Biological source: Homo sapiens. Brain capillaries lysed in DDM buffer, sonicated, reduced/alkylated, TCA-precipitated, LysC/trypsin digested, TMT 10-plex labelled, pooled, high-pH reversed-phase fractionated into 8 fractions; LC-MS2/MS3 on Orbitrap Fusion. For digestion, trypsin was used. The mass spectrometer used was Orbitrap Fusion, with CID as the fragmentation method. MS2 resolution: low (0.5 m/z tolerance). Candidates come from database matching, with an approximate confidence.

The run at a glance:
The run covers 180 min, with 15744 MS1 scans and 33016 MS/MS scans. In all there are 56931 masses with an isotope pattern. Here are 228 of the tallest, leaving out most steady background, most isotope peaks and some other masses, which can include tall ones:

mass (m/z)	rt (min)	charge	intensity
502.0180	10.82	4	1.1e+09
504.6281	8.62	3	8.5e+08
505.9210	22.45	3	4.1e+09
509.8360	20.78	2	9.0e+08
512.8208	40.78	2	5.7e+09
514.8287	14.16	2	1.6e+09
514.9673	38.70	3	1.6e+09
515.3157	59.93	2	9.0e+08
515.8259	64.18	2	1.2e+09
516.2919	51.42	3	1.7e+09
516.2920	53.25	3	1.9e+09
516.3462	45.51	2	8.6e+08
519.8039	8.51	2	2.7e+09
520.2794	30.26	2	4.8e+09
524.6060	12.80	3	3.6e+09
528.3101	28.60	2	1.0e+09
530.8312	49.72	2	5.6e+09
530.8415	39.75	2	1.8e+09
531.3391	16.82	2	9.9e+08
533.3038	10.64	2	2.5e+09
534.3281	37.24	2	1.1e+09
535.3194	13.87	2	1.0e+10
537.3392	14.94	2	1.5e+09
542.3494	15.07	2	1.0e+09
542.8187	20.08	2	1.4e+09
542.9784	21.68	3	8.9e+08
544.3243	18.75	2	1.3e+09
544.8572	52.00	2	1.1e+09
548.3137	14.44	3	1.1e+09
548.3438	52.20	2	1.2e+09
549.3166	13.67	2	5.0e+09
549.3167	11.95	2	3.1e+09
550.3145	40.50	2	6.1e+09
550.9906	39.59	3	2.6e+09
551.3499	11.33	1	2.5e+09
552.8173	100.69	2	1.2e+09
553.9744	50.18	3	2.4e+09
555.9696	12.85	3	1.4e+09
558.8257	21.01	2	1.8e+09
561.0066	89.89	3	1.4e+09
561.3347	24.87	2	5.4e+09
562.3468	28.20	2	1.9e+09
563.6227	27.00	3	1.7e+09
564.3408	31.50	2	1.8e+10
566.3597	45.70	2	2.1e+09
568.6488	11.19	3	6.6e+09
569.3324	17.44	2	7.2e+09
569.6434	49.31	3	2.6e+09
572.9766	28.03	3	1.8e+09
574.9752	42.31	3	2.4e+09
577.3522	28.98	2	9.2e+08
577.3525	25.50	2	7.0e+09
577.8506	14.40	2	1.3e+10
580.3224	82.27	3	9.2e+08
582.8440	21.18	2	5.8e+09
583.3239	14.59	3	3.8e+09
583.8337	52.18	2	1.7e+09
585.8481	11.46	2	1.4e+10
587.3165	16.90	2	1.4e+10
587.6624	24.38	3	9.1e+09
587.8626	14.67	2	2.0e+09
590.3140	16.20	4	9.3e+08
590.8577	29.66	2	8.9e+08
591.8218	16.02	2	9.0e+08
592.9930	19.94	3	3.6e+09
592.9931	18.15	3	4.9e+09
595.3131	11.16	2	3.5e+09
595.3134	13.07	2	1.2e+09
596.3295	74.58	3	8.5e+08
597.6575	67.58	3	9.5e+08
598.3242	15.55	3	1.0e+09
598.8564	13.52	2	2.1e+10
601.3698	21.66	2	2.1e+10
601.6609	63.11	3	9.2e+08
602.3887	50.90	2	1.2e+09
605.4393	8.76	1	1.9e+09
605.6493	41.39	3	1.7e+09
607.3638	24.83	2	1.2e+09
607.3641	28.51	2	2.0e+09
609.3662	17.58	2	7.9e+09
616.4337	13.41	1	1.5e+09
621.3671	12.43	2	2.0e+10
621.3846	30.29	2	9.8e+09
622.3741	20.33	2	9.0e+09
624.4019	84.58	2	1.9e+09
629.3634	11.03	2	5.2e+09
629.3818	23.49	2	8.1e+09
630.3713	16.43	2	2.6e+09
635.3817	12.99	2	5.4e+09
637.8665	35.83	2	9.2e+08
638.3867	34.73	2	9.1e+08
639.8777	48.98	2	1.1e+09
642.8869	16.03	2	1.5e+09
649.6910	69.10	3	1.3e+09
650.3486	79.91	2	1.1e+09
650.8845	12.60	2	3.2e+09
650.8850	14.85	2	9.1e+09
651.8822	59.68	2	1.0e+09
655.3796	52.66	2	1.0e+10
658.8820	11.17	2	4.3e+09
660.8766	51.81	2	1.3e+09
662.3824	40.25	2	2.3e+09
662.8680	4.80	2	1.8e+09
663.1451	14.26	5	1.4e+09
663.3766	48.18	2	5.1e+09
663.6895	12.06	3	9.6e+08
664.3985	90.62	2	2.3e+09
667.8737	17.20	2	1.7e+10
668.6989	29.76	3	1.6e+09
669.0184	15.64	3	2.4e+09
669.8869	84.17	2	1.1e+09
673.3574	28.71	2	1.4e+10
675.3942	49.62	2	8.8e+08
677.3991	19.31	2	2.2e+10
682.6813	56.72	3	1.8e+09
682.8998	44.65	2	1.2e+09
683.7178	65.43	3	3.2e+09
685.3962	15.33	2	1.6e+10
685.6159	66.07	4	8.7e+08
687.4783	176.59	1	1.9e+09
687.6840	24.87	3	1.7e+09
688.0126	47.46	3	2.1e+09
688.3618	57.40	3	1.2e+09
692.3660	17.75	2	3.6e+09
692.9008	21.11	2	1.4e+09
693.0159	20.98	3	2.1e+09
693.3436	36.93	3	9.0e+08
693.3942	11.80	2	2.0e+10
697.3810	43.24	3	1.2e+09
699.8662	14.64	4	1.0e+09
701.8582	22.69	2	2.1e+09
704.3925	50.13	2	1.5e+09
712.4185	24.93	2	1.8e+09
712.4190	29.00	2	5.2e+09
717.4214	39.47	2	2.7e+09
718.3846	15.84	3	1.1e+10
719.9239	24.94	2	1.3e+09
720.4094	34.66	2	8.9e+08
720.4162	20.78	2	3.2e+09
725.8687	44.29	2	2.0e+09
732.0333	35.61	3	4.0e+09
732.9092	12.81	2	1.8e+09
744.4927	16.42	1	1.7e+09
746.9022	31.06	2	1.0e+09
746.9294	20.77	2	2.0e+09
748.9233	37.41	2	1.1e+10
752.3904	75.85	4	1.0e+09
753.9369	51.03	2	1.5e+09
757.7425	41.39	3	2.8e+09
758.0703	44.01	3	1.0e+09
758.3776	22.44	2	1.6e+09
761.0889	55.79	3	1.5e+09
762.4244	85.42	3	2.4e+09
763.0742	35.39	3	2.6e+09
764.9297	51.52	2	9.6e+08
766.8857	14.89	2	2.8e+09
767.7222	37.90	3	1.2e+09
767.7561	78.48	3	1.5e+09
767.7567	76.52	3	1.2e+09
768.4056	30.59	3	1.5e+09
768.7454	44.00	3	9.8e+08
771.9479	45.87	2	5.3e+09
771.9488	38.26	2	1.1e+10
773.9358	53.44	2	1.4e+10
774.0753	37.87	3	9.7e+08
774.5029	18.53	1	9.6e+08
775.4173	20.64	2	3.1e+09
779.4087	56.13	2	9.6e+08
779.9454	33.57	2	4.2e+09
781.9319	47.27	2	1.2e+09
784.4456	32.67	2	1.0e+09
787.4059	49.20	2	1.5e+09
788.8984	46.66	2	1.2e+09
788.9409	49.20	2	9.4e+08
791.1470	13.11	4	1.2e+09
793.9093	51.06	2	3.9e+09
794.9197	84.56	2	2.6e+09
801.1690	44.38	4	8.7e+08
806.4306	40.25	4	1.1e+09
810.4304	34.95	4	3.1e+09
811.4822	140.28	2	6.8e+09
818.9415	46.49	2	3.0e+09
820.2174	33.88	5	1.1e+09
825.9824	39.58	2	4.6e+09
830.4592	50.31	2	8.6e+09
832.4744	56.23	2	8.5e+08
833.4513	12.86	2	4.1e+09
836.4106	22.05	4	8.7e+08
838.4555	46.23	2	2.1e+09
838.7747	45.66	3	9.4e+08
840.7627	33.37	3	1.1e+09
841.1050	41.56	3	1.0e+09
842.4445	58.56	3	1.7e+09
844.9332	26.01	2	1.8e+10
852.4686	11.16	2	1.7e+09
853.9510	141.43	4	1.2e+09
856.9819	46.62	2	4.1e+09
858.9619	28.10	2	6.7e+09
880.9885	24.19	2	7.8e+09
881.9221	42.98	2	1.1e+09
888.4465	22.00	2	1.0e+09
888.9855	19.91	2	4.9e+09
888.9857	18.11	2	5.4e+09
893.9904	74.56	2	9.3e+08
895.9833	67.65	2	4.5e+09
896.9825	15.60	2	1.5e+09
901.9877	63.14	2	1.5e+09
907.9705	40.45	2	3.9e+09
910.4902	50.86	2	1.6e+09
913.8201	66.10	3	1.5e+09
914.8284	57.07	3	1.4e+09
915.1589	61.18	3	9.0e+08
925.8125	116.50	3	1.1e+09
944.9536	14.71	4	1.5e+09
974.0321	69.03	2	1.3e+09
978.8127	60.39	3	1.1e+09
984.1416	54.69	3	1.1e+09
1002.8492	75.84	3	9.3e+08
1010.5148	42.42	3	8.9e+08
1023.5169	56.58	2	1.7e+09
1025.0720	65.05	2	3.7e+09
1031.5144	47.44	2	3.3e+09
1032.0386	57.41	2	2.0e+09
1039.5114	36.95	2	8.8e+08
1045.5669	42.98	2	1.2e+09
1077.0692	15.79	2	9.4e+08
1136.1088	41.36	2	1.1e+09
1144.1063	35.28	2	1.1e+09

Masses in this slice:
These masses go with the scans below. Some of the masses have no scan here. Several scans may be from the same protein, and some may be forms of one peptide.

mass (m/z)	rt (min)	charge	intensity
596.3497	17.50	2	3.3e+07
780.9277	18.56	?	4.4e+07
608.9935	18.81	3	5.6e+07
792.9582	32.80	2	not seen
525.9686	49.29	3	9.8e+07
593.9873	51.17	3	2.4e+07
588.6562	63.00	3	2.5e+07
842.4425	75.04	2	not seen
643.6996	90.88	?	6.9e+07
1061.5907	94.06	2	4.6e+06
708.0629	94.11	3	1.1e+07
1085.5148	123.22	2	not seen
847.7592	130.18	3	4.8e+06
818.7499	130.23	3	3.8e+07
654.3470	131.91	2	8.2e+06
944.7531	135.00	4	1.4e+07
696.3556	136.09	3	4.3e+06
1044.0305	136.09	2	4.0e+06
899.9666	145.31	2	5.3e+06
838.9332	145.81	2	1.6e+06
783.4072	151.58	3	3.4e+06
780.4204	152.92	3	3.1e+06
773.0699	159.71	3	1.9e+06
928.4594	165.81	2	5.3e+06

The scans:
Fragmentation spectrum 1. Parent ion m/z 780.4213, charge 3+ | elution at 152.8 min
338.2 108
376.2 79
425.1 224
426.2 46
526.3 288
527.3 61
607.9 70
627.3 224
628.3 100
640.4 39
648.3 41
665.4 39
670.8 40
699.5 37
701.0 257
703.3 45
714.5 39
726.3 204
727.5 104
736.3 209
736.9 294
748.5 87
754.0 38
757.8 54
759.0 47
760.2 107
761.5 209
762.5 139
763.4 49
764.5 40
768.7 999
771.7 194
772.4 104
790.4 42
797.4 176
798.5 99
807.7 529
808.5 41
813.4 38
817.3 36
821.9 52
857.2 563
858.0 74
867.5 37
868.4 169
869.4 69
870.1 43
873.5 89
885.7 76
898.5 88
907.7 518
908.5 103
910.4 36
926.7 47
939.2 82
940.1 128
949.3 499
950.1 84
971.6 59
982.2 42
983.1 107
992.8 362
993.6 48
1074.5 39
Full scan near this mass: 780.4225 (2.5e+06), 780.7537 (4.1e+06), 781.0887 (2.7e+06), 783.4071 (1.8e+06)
Interpretation: [TMT6plex]-GVYVLPIGDADAAAAVTTSYR
ID confidence: near certain
Protein: MAP6 domain-containing protein 1 (MAP6D1, Q9H9H5)
Marked peaks: 338.2 [y2] | 425.1 [y3] | 426.2 [y3+i] | 526.3 [y4] | 527.3 [y4+i] | 607.9 [b10²⁺] | 627.3 [y5] | 628.3 [y5+i] | 648.3 [b4] | 665.4 [b11²⁺] | 701.0 [b12²⁺] | 726.3 [y6] | 727.5 [y6+i] | 736.9 [b13²⁺] | 761.5 [b5] | 772.4 [b14²⁺] | 797.4 [y7] | 798.5 [y7+i] | 807.7 [b15²⁺] | 857.2 [b16²⁺] | 868.4 [y8] | 869.4 [y8+i] | 898.5 [b17-H2O²⁺] | 907.7 [b17²⁺] | 949.3 [b18-H2O²⁺] | 971.6 [b7] | 992.8 [b19-H2O²⁺]

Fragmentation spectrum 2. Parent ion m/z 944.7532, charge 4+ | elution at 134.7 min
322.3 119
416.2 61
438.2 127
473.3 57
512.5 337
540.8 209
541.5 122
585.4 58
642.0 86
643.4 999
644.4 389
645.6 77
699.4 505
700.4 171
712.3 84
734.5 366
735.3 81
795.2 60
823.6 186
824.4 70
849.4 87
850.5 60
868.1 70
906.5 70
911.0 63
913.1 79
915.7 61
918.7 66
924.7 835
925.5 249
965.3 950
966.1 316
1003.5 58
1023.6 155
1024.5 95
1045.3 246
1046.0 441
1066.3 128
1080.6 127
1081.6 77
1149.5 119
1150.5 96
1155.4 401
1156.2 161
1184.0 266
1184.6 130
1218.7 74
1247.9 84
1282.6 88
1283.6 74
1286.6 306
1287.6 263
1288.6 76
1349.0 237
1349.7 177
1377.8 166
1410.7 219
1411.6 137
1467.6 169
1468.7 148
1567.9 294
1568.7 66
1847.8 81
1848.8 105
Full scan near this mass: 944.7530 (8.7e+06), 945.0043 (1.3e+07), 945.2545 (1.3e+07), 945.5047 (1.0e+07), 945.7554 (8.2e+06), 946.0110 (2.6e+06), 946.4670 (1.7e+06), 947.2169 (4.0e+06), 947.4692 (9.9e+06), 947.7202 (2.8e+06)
Interpretation: [TMT6plex]-GEP[Oxidation]GIP[Oxidation]GDQGLQGPP[Oxidation]GIP[Oxidation]GIGGPSGPIGP[Oxidation]PGIP[Oxidation]GPK[TMT6plex]
ID confidence: long shot
Alternatives: [TMT6plex]-GEP[Oxidation]GIP[Oxidation]GDQGLQGP[Oxidation]PGIP[Oxidation]GIGGPSGPIGPP[Oxidation]GIP[Oxidation]GPK[TMT6plex] (long shot)
The site of the modification is ambiguous.
Protein: Collagen alpha-1(VIII) chain (COL8A1, P27658), if the peptide is right
Marked peaks for the leading candidate: 322.3 [y4²⁺] | 416.2 [b2] | 473.3 [y2] | 512.5 [y8²⁺ or y3-H2O] | 540.8 [y9²⁺] | 585.4 [b10²⁺] | 642.0 [b11²⁺] | 643.4 [y4] | 644.4 [y4+i] | 699.4 [b5] | 700.4 [b5+i] | 734.5 [b13²⁺] | 823.6 [y16²⁺] | 868.1 [b16²⁺] | 924.7 [b17²⁺] | 965.3 [y19²⁺] | 1023.6 [y8] | 1024.5 [y8+i] | 1066.3 [b20²⁺] | 1080.6 [y9] | 1081.6 [y9+i] | 1155.4 [y23²⁺] | 1184.0 [y24²⁺] | 1247.9 [y25²⁺] | 1282.6 [b11] | 1283.6 [b11+i] | 1349.0 [b27²⁺] | 1410.7 [b12] | 1411.6 [b12+i] | 1467.6 [b13] | 1468.7 [b13+i] | 1847.8 [b17] | 1848.8 [b17+i]

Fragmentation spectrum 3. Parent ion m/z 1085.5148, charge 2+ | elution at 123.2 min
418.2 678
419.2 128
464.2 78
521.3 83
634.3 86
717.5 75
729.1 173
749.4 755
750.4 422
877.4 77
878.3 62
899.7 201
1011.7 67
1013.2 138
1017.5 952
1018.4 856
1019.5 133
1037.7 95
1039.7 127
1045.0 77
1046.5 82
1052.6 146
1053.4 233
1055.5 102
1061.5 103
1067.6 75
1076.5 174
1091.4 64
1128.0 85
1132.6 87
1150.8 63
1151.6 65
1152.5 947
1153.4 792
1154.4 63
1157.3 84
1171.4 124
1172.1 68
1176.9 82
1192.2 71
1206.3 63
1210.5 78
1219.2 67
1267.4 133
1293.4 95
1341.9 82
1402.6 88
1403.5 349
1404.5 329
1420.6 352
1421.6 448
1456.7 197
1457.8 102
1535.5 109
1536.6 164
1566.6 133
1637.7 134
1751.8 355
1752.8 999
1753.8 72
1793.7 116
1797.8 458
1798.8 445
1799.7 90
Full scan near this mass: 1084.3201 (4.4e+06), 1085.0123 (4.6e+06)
Interpretation: [TMT6plex]-FSGLDQ[Deamidated]C[Carbamidomethyl]DGGWLADGSVR
ID confidence: toss-up
Protein: Hyaluronan and proteoglycan link protein 2 (HAPLN2, Q9GZV7), if the peptide is right
Marked peaks: 418.2 [y4] | 419.2 [y4+i] | 464.2 [b2] | 521.3 [b3] | 634.3 [b4] | 717.5 [y7] | 749.4 [b5] | 750.4 [b5+i] | 1017.5 [y10] | 1076.5 [parent-H2O²⁺] | 1132.6 [y11] | 1210.5 [b9] | 1267.4 [b10] | 1421.6 [y13] | 1536.6 [y14] | 1566.6 [b12] | 1637.7 [b13] | 1752.8 [b14] | 1753.8 [b14+i] | 1793.7 [y17]

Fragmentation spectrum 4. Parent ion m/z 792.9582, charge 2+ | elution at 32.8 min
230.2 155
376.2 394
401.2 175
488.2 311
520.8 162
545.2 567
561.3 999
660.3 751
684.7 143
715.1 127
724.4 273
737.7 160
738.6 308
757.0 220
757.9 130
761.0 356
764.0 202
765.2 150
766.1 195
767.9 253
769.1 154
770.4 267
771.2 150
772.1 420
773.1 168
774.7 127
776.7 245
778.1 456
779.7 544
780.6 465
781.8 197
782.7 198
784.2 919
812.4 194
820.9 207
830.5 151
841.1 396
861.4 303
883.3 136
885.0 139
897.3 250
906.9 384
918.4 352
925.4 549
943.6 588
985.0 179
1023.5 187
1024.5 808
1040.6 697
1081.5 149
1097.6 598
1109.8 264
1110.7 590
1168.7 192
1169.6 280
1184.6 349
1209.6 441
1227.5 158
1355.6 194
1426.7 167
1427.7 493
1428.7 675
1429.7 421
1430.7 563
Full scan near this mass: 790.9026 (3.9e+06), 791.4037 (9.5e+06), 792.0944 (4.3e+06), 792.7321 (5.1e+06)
Interpretation: [TMT6plex]-GNC[Carbamidomethyl]K[TMT6plex]FGSK[TMT6plex]
ID confidence: toss-up
Protein: Putative ATP-dependent RNA helicase DHX57 (DHX57, Q6P158), if the peptide is right
Marked peaks: 376.2 [y1] | 401.2 [b2] | 561.3 [b3] | 784.2 [parent-H2O²⁺] | 918.4 [b4] | 1024.5 [y5] | 1184.6 [y6] | 1209.6 [b7]

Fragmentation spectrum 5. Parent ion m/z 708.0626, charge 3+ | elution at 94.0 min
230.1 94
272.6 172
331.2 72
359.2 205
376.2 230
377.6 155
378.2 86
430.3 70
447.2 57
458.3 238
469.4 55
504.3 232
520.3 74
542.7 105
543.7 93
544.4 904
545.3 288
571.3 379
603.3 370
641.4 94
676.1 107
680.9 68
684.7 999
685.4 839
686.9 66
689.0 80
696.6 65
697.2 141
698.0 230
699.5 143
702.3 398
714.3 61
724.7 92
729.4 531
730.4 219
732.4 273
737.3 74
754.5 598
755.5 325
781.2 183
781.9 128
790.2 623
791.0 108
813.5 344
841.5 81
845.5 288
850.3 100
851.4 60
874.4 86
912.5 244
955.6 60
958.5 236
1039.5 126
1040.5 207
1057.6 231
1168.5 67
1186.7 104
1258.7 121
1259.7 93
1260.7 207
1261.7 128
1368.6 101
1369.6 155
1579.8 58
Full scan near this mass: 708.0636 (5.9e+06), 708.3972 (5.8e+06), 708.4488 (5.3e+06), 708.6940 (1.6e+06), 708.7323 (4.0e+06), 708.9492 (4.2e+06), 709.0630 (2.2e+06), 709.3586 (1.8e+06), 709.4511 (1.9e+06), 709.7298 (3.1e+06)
Interpretation: [TMT6plex]-EC[Carbamidomethyl]PIPNVQNSPIPAK[TMT6plex]
ID confidence: near certain
Protein: AP2-associated protein kinase 1 (AAK1, Q2M2I8)
Marked peaks: 272.6 [y3²⁺] | 331.2 [a1] | 359.2 [b1] | 376.2 [y1] | 378.2 [y5²⁺] | 430.3 [y2-NH3] | 447.2 [y2] | 469.4 [y7-H2O²⁺] | 520.3 [b7²⁺] | 542.7 [y8²⁺] | 544.4 [y3] | 545.3 [y3+i] | 641.4 [b9²⁺] | 676.1 [b10-H2O²⁺] | 684.7 [b10²⁺] | 697.2 [y11²⁺] | 702.3 [parent-H2O³⁺] | 729.4 [b4] | 730.4 [b4+i] | 754.5 [y5] | 755.5 [y5+i] | 790.2 [b12²⁺] | 841.5 [y6] | 874.4 [b14²⁺] | 955.6 [y7] | 1039.5 [b7] | 1368.6 [b10]

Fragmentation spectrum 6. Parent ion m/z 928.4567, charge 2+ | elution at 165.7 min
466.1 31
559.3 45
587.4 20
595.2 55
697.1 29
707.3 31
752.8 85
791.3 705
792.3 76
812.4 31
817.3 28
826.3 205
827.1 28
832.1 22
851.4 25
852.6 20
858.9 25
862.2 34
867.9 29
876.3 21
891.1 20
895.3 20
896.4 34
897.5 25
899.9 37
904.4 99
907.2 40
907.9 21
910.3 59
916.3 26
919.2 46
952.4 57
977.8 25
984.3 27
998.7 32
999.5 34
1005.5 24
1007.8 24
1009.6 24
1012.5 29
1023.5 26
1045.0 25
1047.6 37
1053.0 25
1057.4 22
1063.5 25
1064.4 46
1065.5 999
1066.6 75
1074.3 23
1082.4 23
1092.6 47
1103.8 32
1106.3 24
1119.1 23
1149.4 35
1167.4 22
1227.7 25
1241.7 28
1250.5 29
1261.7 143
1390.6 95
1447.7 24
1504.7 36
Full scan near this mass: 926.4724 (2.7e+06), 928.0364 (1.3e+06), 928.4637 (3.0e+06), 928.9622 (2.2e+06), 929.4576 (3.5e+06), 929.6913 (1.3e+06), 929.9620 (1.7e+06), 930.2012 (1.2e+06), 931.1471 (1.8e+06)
Interpretation: [TMT6plex]-SGMTTGSTLPVEGGFW
ID confidence: near certain
Protein: L-xylulose reductase (DCXR, Q7Z4W1)
Marked peaks: 466.1 [y4] | 595.2 [y5] | 707.3 [b5] | 791.3 [y7] | 792.3 [y7+i] | 851.4 [b7] | 904.4 [y8] | 952.4 [b8] | 1005.5 [y9] | 1047.6 [b9-H2O] | 1065.5 [b9] | 1066.6 [b9+i] | 1092.6 [y10] | 1149.4 [y11] | 1250.5 [y12] | 1261.7 [b11] | 1390.6 [b12] | 1447.7 [b13] | 1504.7 [b14]

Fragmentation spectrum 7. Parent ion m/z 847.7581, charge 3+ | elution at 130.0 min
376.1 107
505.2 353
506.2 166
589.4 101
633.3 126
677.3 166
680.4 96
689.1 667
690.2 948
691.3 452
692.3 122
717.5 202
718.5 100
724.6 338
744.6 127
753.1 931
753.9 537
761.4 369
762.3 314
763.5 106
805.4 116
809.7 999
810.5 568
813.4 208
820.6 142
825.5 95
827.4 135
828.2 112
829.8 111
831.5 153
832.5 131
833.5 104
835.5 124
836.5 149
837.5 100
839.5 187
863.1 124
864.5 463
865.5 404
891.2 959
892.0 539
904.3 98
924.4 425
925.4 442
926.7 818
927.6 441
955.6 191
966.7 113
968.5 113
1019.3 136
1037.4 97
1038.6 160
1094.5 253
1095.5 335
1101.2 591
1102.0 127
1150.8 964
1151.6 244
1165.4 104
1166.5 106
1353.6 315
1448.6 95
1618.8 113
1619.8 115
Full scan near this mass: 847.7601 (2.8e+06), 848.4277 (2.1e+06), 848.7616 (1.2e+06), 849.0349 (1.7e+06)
Interpretation: [TMT6plex]-VFLQM[Oxidation]PSEQAAGLYAGQYVHS
ID confidence: near certain
Protein: Collagen alpha-1(VIII) chain (COL8A1, P27658)
Marked peaks: 505.2 [y4] | 589.4 [b3] | 633.3 [y5] | 689.1 [b10²⁺] | 690.2 [y6] | 691.3 [y6+i] | 717.5 [b4] | 718.5 [b4+i] | 724.6 [b11²⁺] | 753.1 [b12²⁺] | 761.4 [y7] | 809.7 [b13²⁺] | 836.5 [a5] | 839.5 [y16²⁺] | 864.5 [b5] | 891.2 [b14²⁺] | 924.4 [y8] | 926.7 [b15²⁺] | 1019.3 [b17²⁺] | 1037.4 [y9] | 1094.5 [y10] | 1165.4 [y11]

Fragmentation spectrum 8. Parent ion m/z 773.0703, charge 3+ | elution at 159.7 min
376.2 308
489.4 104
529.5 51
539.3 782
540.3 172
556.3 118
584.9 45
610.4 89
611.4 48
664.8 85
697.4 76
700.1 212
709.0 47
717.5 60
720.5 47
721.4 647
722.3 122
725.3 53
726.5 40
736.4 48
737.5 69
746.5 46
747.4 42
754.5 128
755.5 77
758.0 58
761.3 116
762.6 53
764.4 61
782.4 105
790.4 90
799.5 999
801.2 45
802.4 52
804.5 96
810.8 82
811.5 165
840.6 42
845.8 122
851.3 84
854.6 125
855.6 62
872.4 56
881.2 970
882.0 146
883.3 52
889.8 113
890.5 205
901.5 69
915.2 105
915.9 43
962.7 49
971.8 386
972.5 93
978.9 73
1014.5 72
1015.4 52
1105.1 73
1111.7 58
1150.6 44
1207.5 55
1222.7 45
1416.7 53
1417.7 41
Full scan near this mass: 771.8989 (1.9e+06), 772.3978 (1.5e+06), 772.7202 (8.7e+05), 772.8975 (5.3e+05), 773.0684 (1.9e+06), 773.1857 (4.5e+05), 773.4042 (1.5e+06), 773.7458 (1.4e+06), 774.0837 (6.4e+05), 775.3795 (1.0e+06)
Interpretation: IVGLDQVTGMTETAFGSAYK[TMT6plex]
ID confidence: near certain
Protein: Myosin-10 (MYH10, P35580)
Marked peaks: 376.2 [y1] | 539.3 [y2] | 540.3 [y2+i] | 610.4 [y3] | 611.4 [y3+i] | 697.4 [y4] | 700.1 [b14-H2O²⁺] | 725.3 [b7] | 736.4 [y5-H2O] | 746.5 [y12²⁺] | 754.5 [y5] | 755.5 [y5+i] | 782.4 [b15²⁺] | 810.8 [b16²⁺] | 854.6 [b17²⁺] | 881.2 [b18-H2O²⁺] | 889.8 [b18²⁺] | 901.5 [y6] | 971.8 [b19²⁺] | 972.5 [y7] | 1014.5 [b10] | 1015.4 [b10+i] | 1416.7 [b14]

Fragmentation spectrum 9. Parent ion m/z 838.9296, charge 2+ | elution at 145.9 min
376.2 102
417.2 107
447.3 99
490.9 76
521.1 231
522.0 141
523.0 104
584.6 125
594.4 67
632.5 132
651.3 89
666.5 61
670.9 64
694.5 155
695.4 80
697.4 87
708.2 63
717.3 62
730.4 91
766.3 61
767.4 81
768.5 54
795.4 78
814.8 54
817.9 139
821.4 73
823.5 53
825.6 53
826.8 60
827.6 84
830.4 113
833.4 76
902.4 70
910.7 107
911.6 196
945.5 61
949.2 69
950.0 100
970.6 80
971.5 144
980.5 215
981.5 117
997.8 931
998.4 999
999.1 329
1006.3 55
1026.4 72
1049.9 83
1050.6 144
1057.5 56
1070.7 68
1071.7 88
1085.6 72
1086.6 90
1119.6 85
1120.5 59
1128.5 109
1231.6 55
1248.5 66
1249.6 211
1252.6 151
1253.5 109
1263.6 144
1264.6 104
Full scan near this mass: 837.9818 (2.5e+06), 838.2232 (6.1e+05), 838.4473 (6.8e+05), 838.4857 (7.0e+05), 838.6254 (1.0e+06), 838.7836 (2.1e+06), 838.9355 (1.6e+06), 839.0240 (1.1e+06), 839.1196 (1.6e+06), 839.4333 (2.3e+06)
Interpretation: MLAIYDGFDGFAK[TMT6plex]
ID confidence: very likely
Protein: ATP-dependent 6-phosphofructokinase, platelet type (PFKP, Q01813)
Marked peaks: 376.2 [y1] | 447.3 [y2] | 594.4 [y3] | 651.3 [y4] | 766.3 [y5] | 911.6 [b8] | 970.6 [y7] | 998.4 [a9] | 1026.4 [b9] | 1085.6 [y8] | 1231.6 [y9-NH3] | 1248.5 [y9]

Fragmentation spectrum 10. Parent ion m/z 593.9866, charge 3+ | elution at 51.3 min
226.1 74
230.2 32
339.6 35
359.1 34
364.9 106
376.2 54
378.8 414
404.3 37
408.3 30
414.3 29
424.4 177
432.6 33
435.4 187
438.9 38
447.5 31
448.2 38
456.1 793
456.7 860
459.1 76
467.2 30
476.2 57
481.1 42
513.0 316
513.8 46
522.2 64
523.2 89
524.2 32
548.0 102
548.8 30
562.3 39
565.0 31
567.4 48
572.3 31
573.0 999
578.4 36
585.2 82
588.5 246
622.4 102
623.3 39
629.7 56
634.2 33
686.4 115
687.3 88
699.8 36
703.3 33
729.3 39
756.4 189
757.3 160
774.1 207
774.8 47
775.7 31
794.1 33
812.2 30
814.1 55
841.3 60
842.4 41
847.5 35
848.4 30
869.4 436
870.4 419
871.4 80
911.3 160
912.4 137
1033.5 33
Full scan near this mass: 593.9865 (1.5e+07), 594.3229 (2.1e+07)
Interpretation: [TMT6plex]-EYPHLPQYM[Oxidation]K[TMT6plex]
ID confidence: near certain
Protein: Collagen alpha-1(VIII) chain (COL8A1, P27658)
Marked peaks: 359.1 [b1] | 376.2 [y1] | 378.8 [b4²⁺] | 435.4 [b5²⁺] | 456.7 [y5²⁺] | 513.0 [y6²⁺] | 522.2 [b2] | 523.2 [y2] | 524.2 [y2+i] | 548.0 [b7²⁺] | 686.4 [y3] | 756.4 [b4] | 869.4 [b5] | 911.3 [y5]

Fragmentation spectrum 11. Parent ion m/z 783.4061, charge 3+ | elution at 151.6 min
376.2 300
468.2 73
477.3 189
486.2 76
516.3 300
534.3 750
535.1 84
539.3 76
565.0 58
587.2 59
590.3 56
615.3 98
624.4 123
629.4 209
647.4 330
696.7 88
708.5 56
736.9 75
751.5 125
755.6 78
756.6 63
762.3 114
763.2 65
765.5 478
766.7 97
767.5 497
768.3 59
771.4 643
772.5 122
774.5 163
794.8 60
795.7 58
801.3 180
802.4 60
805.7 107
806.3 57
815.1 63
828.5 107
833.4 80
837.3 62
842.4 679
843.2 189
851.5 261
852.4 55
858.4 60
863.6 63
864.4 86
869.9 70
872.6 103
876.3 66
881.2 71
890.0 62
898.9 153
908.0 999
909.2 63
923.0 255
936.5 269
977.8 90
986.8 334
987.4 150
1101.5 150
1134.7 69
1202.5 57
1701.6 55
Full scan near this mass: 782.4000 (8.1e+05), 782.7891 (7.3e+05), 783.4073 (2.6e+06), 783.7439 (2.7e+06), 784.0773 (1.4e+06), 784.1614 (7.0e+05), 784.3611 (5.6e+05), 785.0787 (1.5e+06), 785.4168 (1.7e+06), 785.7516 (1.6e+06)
Interpretation: EIGWTDVGGWTGQGGSILGTK[TMT6plex]
ID confidence: near certain
Protein: ATP-dependent 6-phosphofructokinase, platelet type (PFKP, Q01813)
Marked peaks: 376.2 [y1] | 468.2 [b4-H2O] | 477.3 [y2] | 486.2 [b4] | 516.3 [y3-H2O] | 534.3 [y3] | 535.1 [y3+i] | 565.0 [y10-H2O²⁺] | 587.2 [b5] | 615.3 [y11-H2O²⁺] | 624.4 [y11²⁺] | 629.4 [y4-H2O] | 647.4 [y4] | 708.5 [y12-H2O²⁺] | 736.9 [y13-H2O²⁺] | 751.5 [b15²⁺] | 765.5 [y14-H2O²⁺] | 774.5 [y14²⁺] | 794.8 [b16²⁺] | 801.3 [b7] | 802.4 [b7+i] | 815.1 [y15-H2O²⁺] | 842.4 [b17-H2O²⁺] | 851.5 [b17²⁺] | 858.4 [b8] | 872.6 [y16-H2O²⁺] | 898.9 [b18-H2O²⁺] | 908.0 [b18²⁺] | 923.0 [y17-H2O²⁺] | 936.5 [b19²⁺] | 977.8 [b20-H2O²⁺] | 986.8 [b20²⁺] | 1101.5 [b10] | 1202.5 [b11] | 1701.6 [b17]

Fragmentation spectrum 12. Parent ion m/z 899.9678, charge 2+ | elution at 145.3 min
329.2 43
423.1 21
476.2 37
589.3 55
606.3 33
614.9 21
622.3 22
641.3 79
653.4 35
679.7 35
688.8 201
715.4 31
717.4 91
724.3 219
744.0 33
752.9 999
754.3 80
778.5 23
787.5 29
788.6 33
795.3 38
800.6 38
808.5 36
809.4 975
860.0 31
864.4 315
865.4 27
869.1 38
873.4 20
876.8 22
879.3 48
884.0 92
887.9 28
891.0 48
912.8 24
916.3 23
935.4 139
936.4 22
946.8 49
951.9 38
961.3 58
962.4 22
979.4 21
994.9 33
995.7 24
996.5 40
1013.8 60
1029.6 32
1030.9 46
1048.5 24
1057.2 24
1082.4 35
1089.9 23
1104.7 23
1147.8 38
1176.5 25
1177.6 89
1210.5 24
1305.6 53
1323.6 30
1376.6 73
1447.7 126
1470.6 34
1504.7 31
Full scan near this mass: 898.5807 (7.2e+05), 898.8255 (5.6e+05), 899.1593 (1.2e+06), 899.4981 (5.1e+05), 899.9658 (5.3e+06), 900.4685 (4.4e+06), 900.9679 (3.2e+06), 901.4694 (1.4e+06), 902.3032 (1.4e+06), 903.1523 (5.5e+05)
Compared with scan 7, the neutral mass is about 742.33 Da lighter. The peaks in common include scan 7's b3, b4 and b5. Moved by the same mass: scan 7's y11 to 423.1 (y4 here).
Interpretation: [TMT6plex]-VFLQM[Oxidation]PSEQAAGLY
ID confidence: near certain
Protein: Collagen alpha-1(VIII) chain (COL8A1, P27658)
Marked peaks: 329.2 [b1] | 423.1 [y4] | 589.3 [b3] | 622.3 [y6] | 717.4 [b4] | 864.4 [b5] | 865.4 [b5+i] | 891.0 [parent-H2O²⁺] | 935.4 [y9] | 936.4 [y9+i] | 1048.5 [b7] | 1082.4 [y10] | 1177.6 [b8] | 1210.5 [y11] | 1323.6 [y12] | 1376.6 [b10] | 1447.7 [b11] | 1470.6 [y13] | 1504.7 [b12]

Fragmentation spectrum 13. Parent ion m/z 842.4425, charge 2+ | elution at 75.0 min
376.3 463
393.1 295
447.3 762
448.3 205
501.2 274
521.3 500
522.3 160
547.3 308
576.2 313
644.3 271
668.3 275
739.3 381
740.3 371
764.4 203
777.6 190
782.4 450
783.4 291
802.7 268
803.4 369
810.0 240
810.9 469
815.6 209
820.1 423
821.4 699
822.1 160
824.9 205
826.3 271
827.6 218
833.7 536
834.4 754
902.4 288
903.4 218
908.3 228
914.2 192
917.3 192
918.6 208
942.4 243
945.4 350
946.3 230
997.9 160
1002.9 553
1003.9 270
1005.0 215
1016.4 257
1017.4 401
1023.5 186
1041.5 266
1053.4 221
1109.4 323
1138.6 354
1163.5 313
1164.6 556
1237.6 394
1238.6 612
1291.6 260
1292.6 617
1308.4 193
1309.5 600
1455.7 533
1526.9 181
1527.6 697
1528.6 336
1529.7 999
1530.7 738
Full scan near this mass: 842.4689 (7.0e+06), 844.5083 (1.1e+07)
Interpretation: [TMT6plex]-YQFNYYEAK[TMT6plex]
ID confidence: near certain
Protein: Hyaluronan and proteoglycan link protein 2 (HAPLN2, Q9GZV7)
Marked peaks: 376.3 [y1] | 393.1 [b1] | 447.3 [y2] | 448.3 [y2+i] | 521.3 [b2] | 522.3 [b2+i] | 668.3 [b3] | 739.3 [y4] | 764.4 [b4-H2O] | 782.4 [b4] | 783.4 [b4+i] | 833.7 [parent-H2O²⁺] | 834.4 [parent-NH3²⁺] | 902.4 [y5] | 945.4 [b5] | 946.3 [b5+i] | 1016.4 [y6] | 1163.5 [y7] | 1237.6 [b7] | 1291.6 [y8]

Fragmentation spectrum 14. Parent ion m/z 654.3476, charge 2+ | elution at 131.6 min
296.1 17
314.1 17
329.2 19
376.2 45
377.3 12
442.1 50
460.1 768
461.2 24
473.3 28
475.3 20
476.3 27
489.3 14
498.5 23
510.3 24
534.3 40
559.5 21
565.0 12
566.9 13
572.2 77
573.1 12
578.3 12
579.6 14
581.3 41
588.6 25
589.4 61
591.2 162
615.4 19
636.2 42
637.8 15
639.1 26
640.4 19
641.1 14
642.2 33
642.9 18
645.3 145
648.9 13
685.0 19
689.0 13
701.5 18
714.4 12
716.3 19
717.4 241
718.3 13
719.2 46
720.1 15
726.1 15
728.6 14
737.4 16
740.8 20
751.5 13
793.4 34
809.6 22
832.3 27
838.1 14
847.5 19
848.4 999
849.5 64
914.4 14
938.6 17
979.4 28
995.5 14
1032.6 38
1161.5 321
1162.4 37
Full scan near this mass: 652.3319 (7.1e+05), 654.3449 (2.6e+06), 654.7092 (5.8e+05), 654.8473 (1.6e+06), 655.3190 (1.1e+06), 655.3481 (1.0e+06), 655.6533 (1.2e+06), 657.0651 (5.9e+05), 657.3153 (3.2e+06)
Compared with scan 12, the neutral mass is about 491.24 Da lighter. Recurring here: scan 12's b3 and b4. Moved by the same mass: that scan's y10 to 591.2 (y5 here), y11 to 719.2 (y6 here), y12 to 832.3 (y7 here), y13 to 979.4 (y8 here).
Interpretation: [TMT6plex]-VFLQMPSEQ
ID confidence: near certain
Protein: Collagen alpha-1(VIII) chain (COL8A1, P27658)
Marked peaks: 442.1 [y4-H2O] | 460.1 [y4] | 461.2 [y4+i] | 476.3 [b2] | 589.4 [b3] | 591.2 [y5] | 645.3 [parent-H2O²⁺] | 717.4 [b4] | 718.3 [b4+i] | 719.2 [y6] | 720.1 [y6+i] | 832.3 [y7] | 848.4 [b5] | 849.5 [b5+i] | 979.4 [y8] | 1032.6 [b7] | 1161.5 [b8] | 1162.4 [b8+i]

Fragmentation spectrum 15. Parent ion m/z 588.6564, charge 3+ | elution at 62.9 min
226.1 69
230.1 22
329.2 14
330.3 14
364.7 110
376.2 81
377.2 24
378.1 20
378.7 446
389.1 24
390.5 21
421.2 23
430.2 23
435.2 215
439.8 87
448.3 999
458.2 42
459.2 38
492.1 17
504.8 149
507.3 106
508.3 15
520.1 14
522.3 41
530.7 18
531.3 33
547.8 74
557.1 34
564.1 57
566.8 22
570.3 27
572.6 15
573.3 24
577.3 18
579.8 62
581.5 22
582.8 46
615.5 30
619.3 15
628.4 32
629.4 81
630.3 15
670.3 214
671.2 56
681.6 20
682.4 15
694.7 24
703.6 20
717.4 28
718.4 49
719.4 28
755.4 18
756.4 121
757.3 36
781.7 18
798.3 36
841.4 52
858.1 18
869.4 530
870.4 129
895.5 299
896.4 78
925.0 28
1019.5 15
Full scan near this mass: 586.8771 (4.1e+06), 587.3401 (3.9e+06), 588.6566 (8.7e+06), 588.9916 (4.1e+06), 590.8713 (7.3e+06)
Relative to scan 10, this peptide measures about 15.99 Da lighter. The peaks in common include scan 10's b2, b4, b4²⁺, b5, b5²⁺, b7²⁺ and y1. Moved by the same mass, divided by the ion's charge: scan 10's y2 to 507.3, y3 to 670.3, y5 to 895.5, y5²⁺ to 448.3, y6²⁺ to 504.8.
Interpretation: [TMT6plex]-EYPHLPQYMK[TMT6plex]
ID confidence: near certain
Protein: Collagen alpha-1(VIII) chain (COL8A1, P27658)
Marked peaks: 376.2 [y1] | 377.2 [y1+i] | 378.7 [b4²⁺] | 435.2 [b5²⁺] | 448.3 [y5²⁺] | 504.8 [y6²⁺] | 507.3 [y2] | 508.3 [y2+i] | 522.3 [b2] | 547.8 [b7²⁺] | 573.3 [y7²⁺] | 619.3 [b3] | 629.4 [b8²⁺] | 670.3 [y3] | 671.2 [y3+i] | 756.4 [b4] | 757.3 [b4+i] | 798.3 [y4] | 869.4 [b5] | 870.4 [b5+i] | 895.5 [y5] | 896.4 [y5+i]

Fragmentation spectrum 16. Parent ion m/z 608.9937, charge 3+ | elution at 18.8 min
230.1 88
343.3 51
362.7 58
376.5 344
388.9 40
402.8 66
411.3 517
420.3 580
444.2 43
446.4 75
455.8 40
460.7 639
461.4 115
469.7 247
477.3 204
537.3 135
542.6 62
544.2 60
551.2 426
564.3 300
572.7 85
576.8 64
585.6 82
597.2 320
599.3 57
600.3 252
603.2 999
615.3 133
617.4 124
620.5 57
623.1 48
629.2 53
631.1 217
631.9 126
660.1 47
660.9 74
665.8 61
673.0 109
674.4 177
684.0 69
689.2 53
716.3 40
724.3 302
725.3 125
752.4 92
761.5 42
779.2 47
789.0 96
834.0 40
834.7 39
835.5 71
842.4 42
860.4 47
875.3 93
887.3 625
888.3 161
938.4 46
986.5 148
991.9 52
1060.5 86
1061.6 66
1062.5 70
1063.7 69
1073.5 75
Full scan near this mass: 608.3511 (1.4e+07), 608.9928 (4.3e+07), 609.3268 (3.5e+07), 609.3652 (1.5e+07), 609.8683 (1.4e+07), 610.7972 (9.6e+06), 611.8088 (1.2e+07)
Interpretation: [TMT6plex]-AVTNHSVYC[Carbamidomethyl]STK[TMT6plex]
ID confidence: near certain
Protein: L-xylulose reductase (DCXR, Q7Z4W1)
Marked peaks: 362.7 [y4²⁺] | 376.5 [b5²⁺] | 411.3 [b6-H2O²⁺] | 420.3 [b6²⁺] | 444.2 [y5²⁺] | 460.7 [b7-H2O²⁺] | 469.7 [b7²⁺] | 477.3 [y2] | 537.3 [y7²⁺] | 551.2 [b8²⁺] | 564.3 [y3] | 603.2 [parent-H2O³⁺] | 615.3 [b4] | 631.1 [b9²⁺] | 665.8 [b10-H2O²⁺] | 716.3 [b11-H2O²⁺] | 724.3 [y4] | 752.4 [b5] | 887.3 [y5] | 888.3 [y5+i] | 938.4 [b7] | 986.5 [y6] | 1073.5 [y7]

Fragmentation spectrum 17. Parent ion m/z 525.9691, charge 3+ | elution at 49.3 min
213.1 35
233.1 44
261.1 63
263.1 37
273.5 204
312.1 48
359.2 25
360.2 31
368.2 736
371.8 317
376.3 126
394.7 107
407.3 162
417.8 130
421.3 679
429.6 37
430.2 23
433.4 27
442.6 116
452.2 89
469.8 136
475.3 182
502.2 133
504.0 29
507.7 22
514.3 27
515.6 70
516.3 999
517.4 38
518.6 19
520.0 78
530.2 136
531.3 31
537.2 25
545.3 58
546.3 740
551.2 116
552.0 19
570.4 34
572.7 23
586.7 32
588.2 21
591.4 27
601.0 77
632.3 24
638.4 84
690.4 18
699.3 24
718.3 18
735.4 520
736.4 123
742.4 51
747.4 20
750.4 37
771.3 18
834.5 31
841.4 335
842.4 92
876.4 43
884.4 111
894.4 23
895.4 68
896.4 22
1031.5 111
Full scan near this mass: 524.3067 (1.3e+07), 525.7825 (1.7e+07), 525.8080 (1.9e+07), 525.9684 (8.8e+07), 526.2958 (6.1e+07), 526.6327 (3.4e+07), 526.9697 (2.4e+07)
Interpretation: [TMT6plex]-YHPDVPYVK[TMT6plex]
ID confidence: near certain
Protein: Band 3 anion transport protein (SLC4A1, P02730)
Marked peaks: 368.2 [y4²⁺] | 371.8 [b4²⁺] | 376.3 [y1] | 417.8 [y5²⁺] | 421.3 [b5²⁺] | 469.8 [b6²⁺] | 475.3 [y2] | 502.2 [a2] | 530.2 [b2] | 531.3 [b2+i] | 551.2 [b7²⁺] | 601.0 [b8²⁺] | 638.4 [y3] | 735.4 [y4] | 736.4 [y4+i] | 742.4 [b4] | 834.5 [y5] | 841.4 [b5] | 842.4 [b5+i]

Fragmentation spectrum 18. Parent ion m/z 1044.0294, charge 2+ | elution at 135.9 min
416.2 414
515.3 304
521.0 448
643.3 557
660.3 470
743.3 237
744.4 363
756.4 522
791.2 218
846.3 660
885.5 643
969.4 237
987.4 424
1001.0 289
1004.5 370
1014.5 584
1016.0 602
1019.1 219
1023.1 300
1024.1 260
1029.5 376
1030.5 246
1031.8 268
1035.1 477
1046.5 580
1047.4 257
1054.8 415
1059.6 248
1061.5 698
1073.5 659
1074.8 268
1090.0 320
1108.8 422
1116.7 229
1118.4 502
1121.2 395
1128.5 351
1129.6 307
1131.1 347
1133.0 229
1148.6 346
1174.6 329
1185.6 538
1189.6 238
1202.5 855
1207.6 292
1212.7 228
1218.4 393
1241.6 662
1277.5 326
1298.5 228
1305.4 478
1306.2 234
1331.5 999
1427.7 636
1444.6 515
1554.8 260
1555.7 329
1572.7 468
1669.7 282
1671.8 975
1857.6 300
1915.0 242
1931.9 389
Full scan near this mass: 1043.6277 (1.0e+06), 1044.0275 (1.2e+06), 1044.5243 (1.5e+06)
Interpretation: [TMT6plex]-WVQLEENLGENGAWGR
ID confidence: near certain
Protein: Band 3 anion transport protein (SLC4A1, P02730)
Marked peaks: 416.2 [b1] | 515.3 [b2] | 643.3 [b3] | 660.3 [y6] | 756.4 [b4] | 846.3 [y8] | 885.5 [b5] | 1014.5 [b6] | 1035.1 [parent-H2O²⁺] | 1073.5 [y10] | 1128.5 [b7] | 1129.6 [b7+i] | 1202.5 [y11] | 1241.6 [b8] | 1331.5 [y12] | 1427.7 [b10] | 1444.6 [y13] | 1554.8 [y14-H2O] | 1572.7 [y14] | 1669.7 [b13] | 1671.8 [y15]

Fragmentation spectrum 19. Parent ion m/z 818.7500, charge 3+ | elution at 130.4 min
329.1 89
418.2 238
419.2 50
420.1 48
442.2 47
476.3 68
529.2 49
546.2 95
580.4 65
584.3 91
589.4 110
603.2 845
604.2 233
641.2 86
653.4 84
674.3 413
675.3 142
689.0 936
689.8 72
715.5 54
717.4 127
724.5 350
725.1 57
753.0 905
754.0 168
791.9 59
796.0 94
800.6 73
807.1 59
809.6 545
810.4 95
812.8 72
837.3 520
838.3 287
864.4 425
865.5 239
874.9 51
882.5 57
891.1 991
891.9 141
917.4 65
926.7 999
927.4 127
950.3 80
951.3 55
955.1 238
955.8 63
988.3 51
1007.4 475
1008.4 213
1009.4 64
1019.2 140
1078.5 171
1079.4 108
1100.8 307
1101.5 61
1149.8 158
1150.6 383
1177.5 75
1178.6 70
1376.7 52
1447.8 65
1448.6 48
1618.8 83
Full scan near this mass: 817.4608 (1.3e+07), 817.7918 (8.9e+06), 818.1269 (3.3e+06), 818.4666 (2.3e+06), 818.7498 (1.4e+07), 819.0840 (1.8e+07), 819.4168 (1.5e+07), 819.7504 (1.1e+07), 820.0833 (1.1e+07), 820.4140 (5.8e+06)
Relative to scan 7, the neutral mass is about 87.02 Da lighter. The peaks in common include scan 7's b5, b10²⁺, b11²⁺, b12²⁺, b13²⁺, b14²⁺, b15²⁺ and b17²⁺. Shifted by that mass: scan 7's y4 to 418.2 (y3 here), y5 to 546.2 (y4 here), y6 to 603.2 (y5 here), y7 to 674.3 (y6 here), y8 to 837.3 (y7 here).
Interpretation: [TMT6plex]-VFLQM[Oxidation]PSEQAAGLYAGQYVH
ID confidence: near certain
Protein: Collagen alpha-1(VIII) chain (COL8A1, P27658)
Marked peaks: 329.1 [b1] | 418.2 [y3] | 476.3 [b2] | 529.2 [y4-NH3] | 546.2 [y4] | 589.4 [b3] | 603.2 [y5] | 604.2 [y5+i] | 653.4 [b9²⁺] | 674.3 [y6] | 675.3 [y6+i] | 689.0 [b10²⁺] | 715.5 [b11-H2O²⁺] | 717.4 [b4] | 724.5 [b11²⁺] | 753.0 [b12²⁺] | 796.0 [y15²⁺] | 800.6 [b13-H2O²⁺] | 809.6 [b13²⁺] | 812.8 [parent-H2O³⁺] | 837.3 [y7] | 838.3 [y7+i] | 864.4 [b5] | 865.5 [b5+i] | 891.1 [b14²⁺] | 917.4 [b15-H2O²⁺] | 926.7 [b15²⁺] | 950.3 [y8] | 951.3 [y8+i] | 955.1 [b16²⁺] | 1007.4 [y9] | 1008.4 [y9+i] | 1019.2 [b17²⁺] | 1078.5 [y10] | 1079.4 [y10+i] | 1100.8 [b18²⁺] | 1177.5 [b8] | 1178.6 [b8+i] | 1376.7 [b10] | 1447.8 [b11] | 1448.6 [b11+i]

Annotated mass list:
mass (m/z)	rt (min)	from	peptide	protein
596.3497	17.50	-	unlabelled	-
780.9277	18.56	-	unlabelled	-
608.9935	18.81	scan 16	[TMT6plex]-AVTNHSVYC[Carbamidomethyl]STK[TMT6plex]	DCXR
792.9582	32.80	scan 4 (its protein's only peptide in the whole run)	[TMT6plex]-GNC[Carbamidomethyl]K[TMT6plex]FGSK[TMT6plex] (only a guess)	DHX57, if the peptide is right (rests on one peptide)
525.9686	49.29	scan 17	[TMT6plex]-YHPDVPYVK[TMT6plex]	SLC4A1
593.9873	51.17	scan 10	[TMT6plex]-EYPHLPQYM[Oxidation]K[TMT6plex]	COL8A1
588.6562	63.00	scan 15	[TMT6plex]-EYPHLPQYMK[TMT6plex]	COL8A1
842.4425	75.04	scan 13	[TMT6plex]-YQFNYYEAK[TMT6plex]	HAPLN2
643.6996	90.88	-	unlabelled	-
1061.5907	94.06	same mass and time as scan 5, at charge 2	[TMT6plex]-EC[Carbamidomethyl]PIPNVQNSPIPAK[TMT6plex]	AAK1
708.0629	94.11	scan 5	[TMT6plex]-EC[Carbamidomethyl]PIPNVQNSPIPAK[TMT6plex]	AAK1
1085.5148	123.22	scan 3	[TMT6plex]-FSGLDQ[Deamidated]C[Carbamidomethyl]DGGWLADGSVR (uncertain)	HAPLN2, if the peptide is right
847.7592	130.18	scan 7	[TMT6plex]-VFLQM[Oxidation]PSEQAAGLYAGQYVHS	COL8A1
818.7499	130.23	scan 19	[TMT6plex]-VFLQM[Oxidation]PSEQAAGLYAGQYVH	COL8A1
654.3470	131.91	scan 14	[TMT6plex]-VFLQMPSEQ	COL8A1
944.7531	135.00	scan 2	[TMT6plex]-GEP[Oxidation]GIP[Oxidation]GDQGLQGPP[Oxidation]GIP[Oxidation]GIGGPSGPIGP[Oxidation]PGIP[Oxidation]GPK[TMT6plex] (only a guess)	COL8A1, if the peptide is right
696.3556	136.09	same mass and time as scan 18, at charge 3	[TMT6plex]-WVQLEENLGENGAWGR	SLC4A1
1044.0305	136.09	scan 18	[TMT6plex]-WVQLEENLGENGAWGR	SLC4A1
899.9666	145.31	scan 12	[TMT6plex]-VFLQM[Oxidation]PSEQAAGLY	COL8A1
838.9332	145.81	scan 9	MLAIYDGFDGFAK[TMT6plex]	PFKP
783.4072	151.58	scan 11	EIGWTDVGGWTGQGGSILGTK[TMT6plex]	PFKP
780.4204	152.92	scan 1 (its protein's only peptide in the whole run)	[TMT6plex]-GVYVLPIGDADAAAAVTTSYR	MAP6D1 (rests on one peptide)
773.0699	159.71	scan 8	IVGLDQVTGMTETAFGSAYK[TMT6plex]	MYH10
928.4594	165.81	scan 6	[TMT6plex]-SGMTTGSTLPVEGGFW	DCXR

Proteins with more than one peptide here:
- Scans 6 and 16: 2 peptides of L-xylulose reductase (DCXR, Q7Z4W1). These scans cover residues 142-153 and 227-242 of its 244 residues.
- Scans 7, 10, 12, 14, 15 and 19: 5 peptides of Collagen alpha-1(VIII) chain (COL8A1, P27658). These scans cover residues 82-91 and 714-734 of its 744 residues. Scan 2 may belong here too.
- Scans 9 and 11: 2 peptides of ATP-dependent 6-phosphofructokinase, platelet type (PFKP, Q01813). These scans cover residues 443-455 and 460-480 of its 784 residues.
- Scans 17 and 18: 2 peptides of Band 3 anion transport protein (SLC4A1, P02730). These scans cover residues 81-96 and 818-826 of its 911 residues.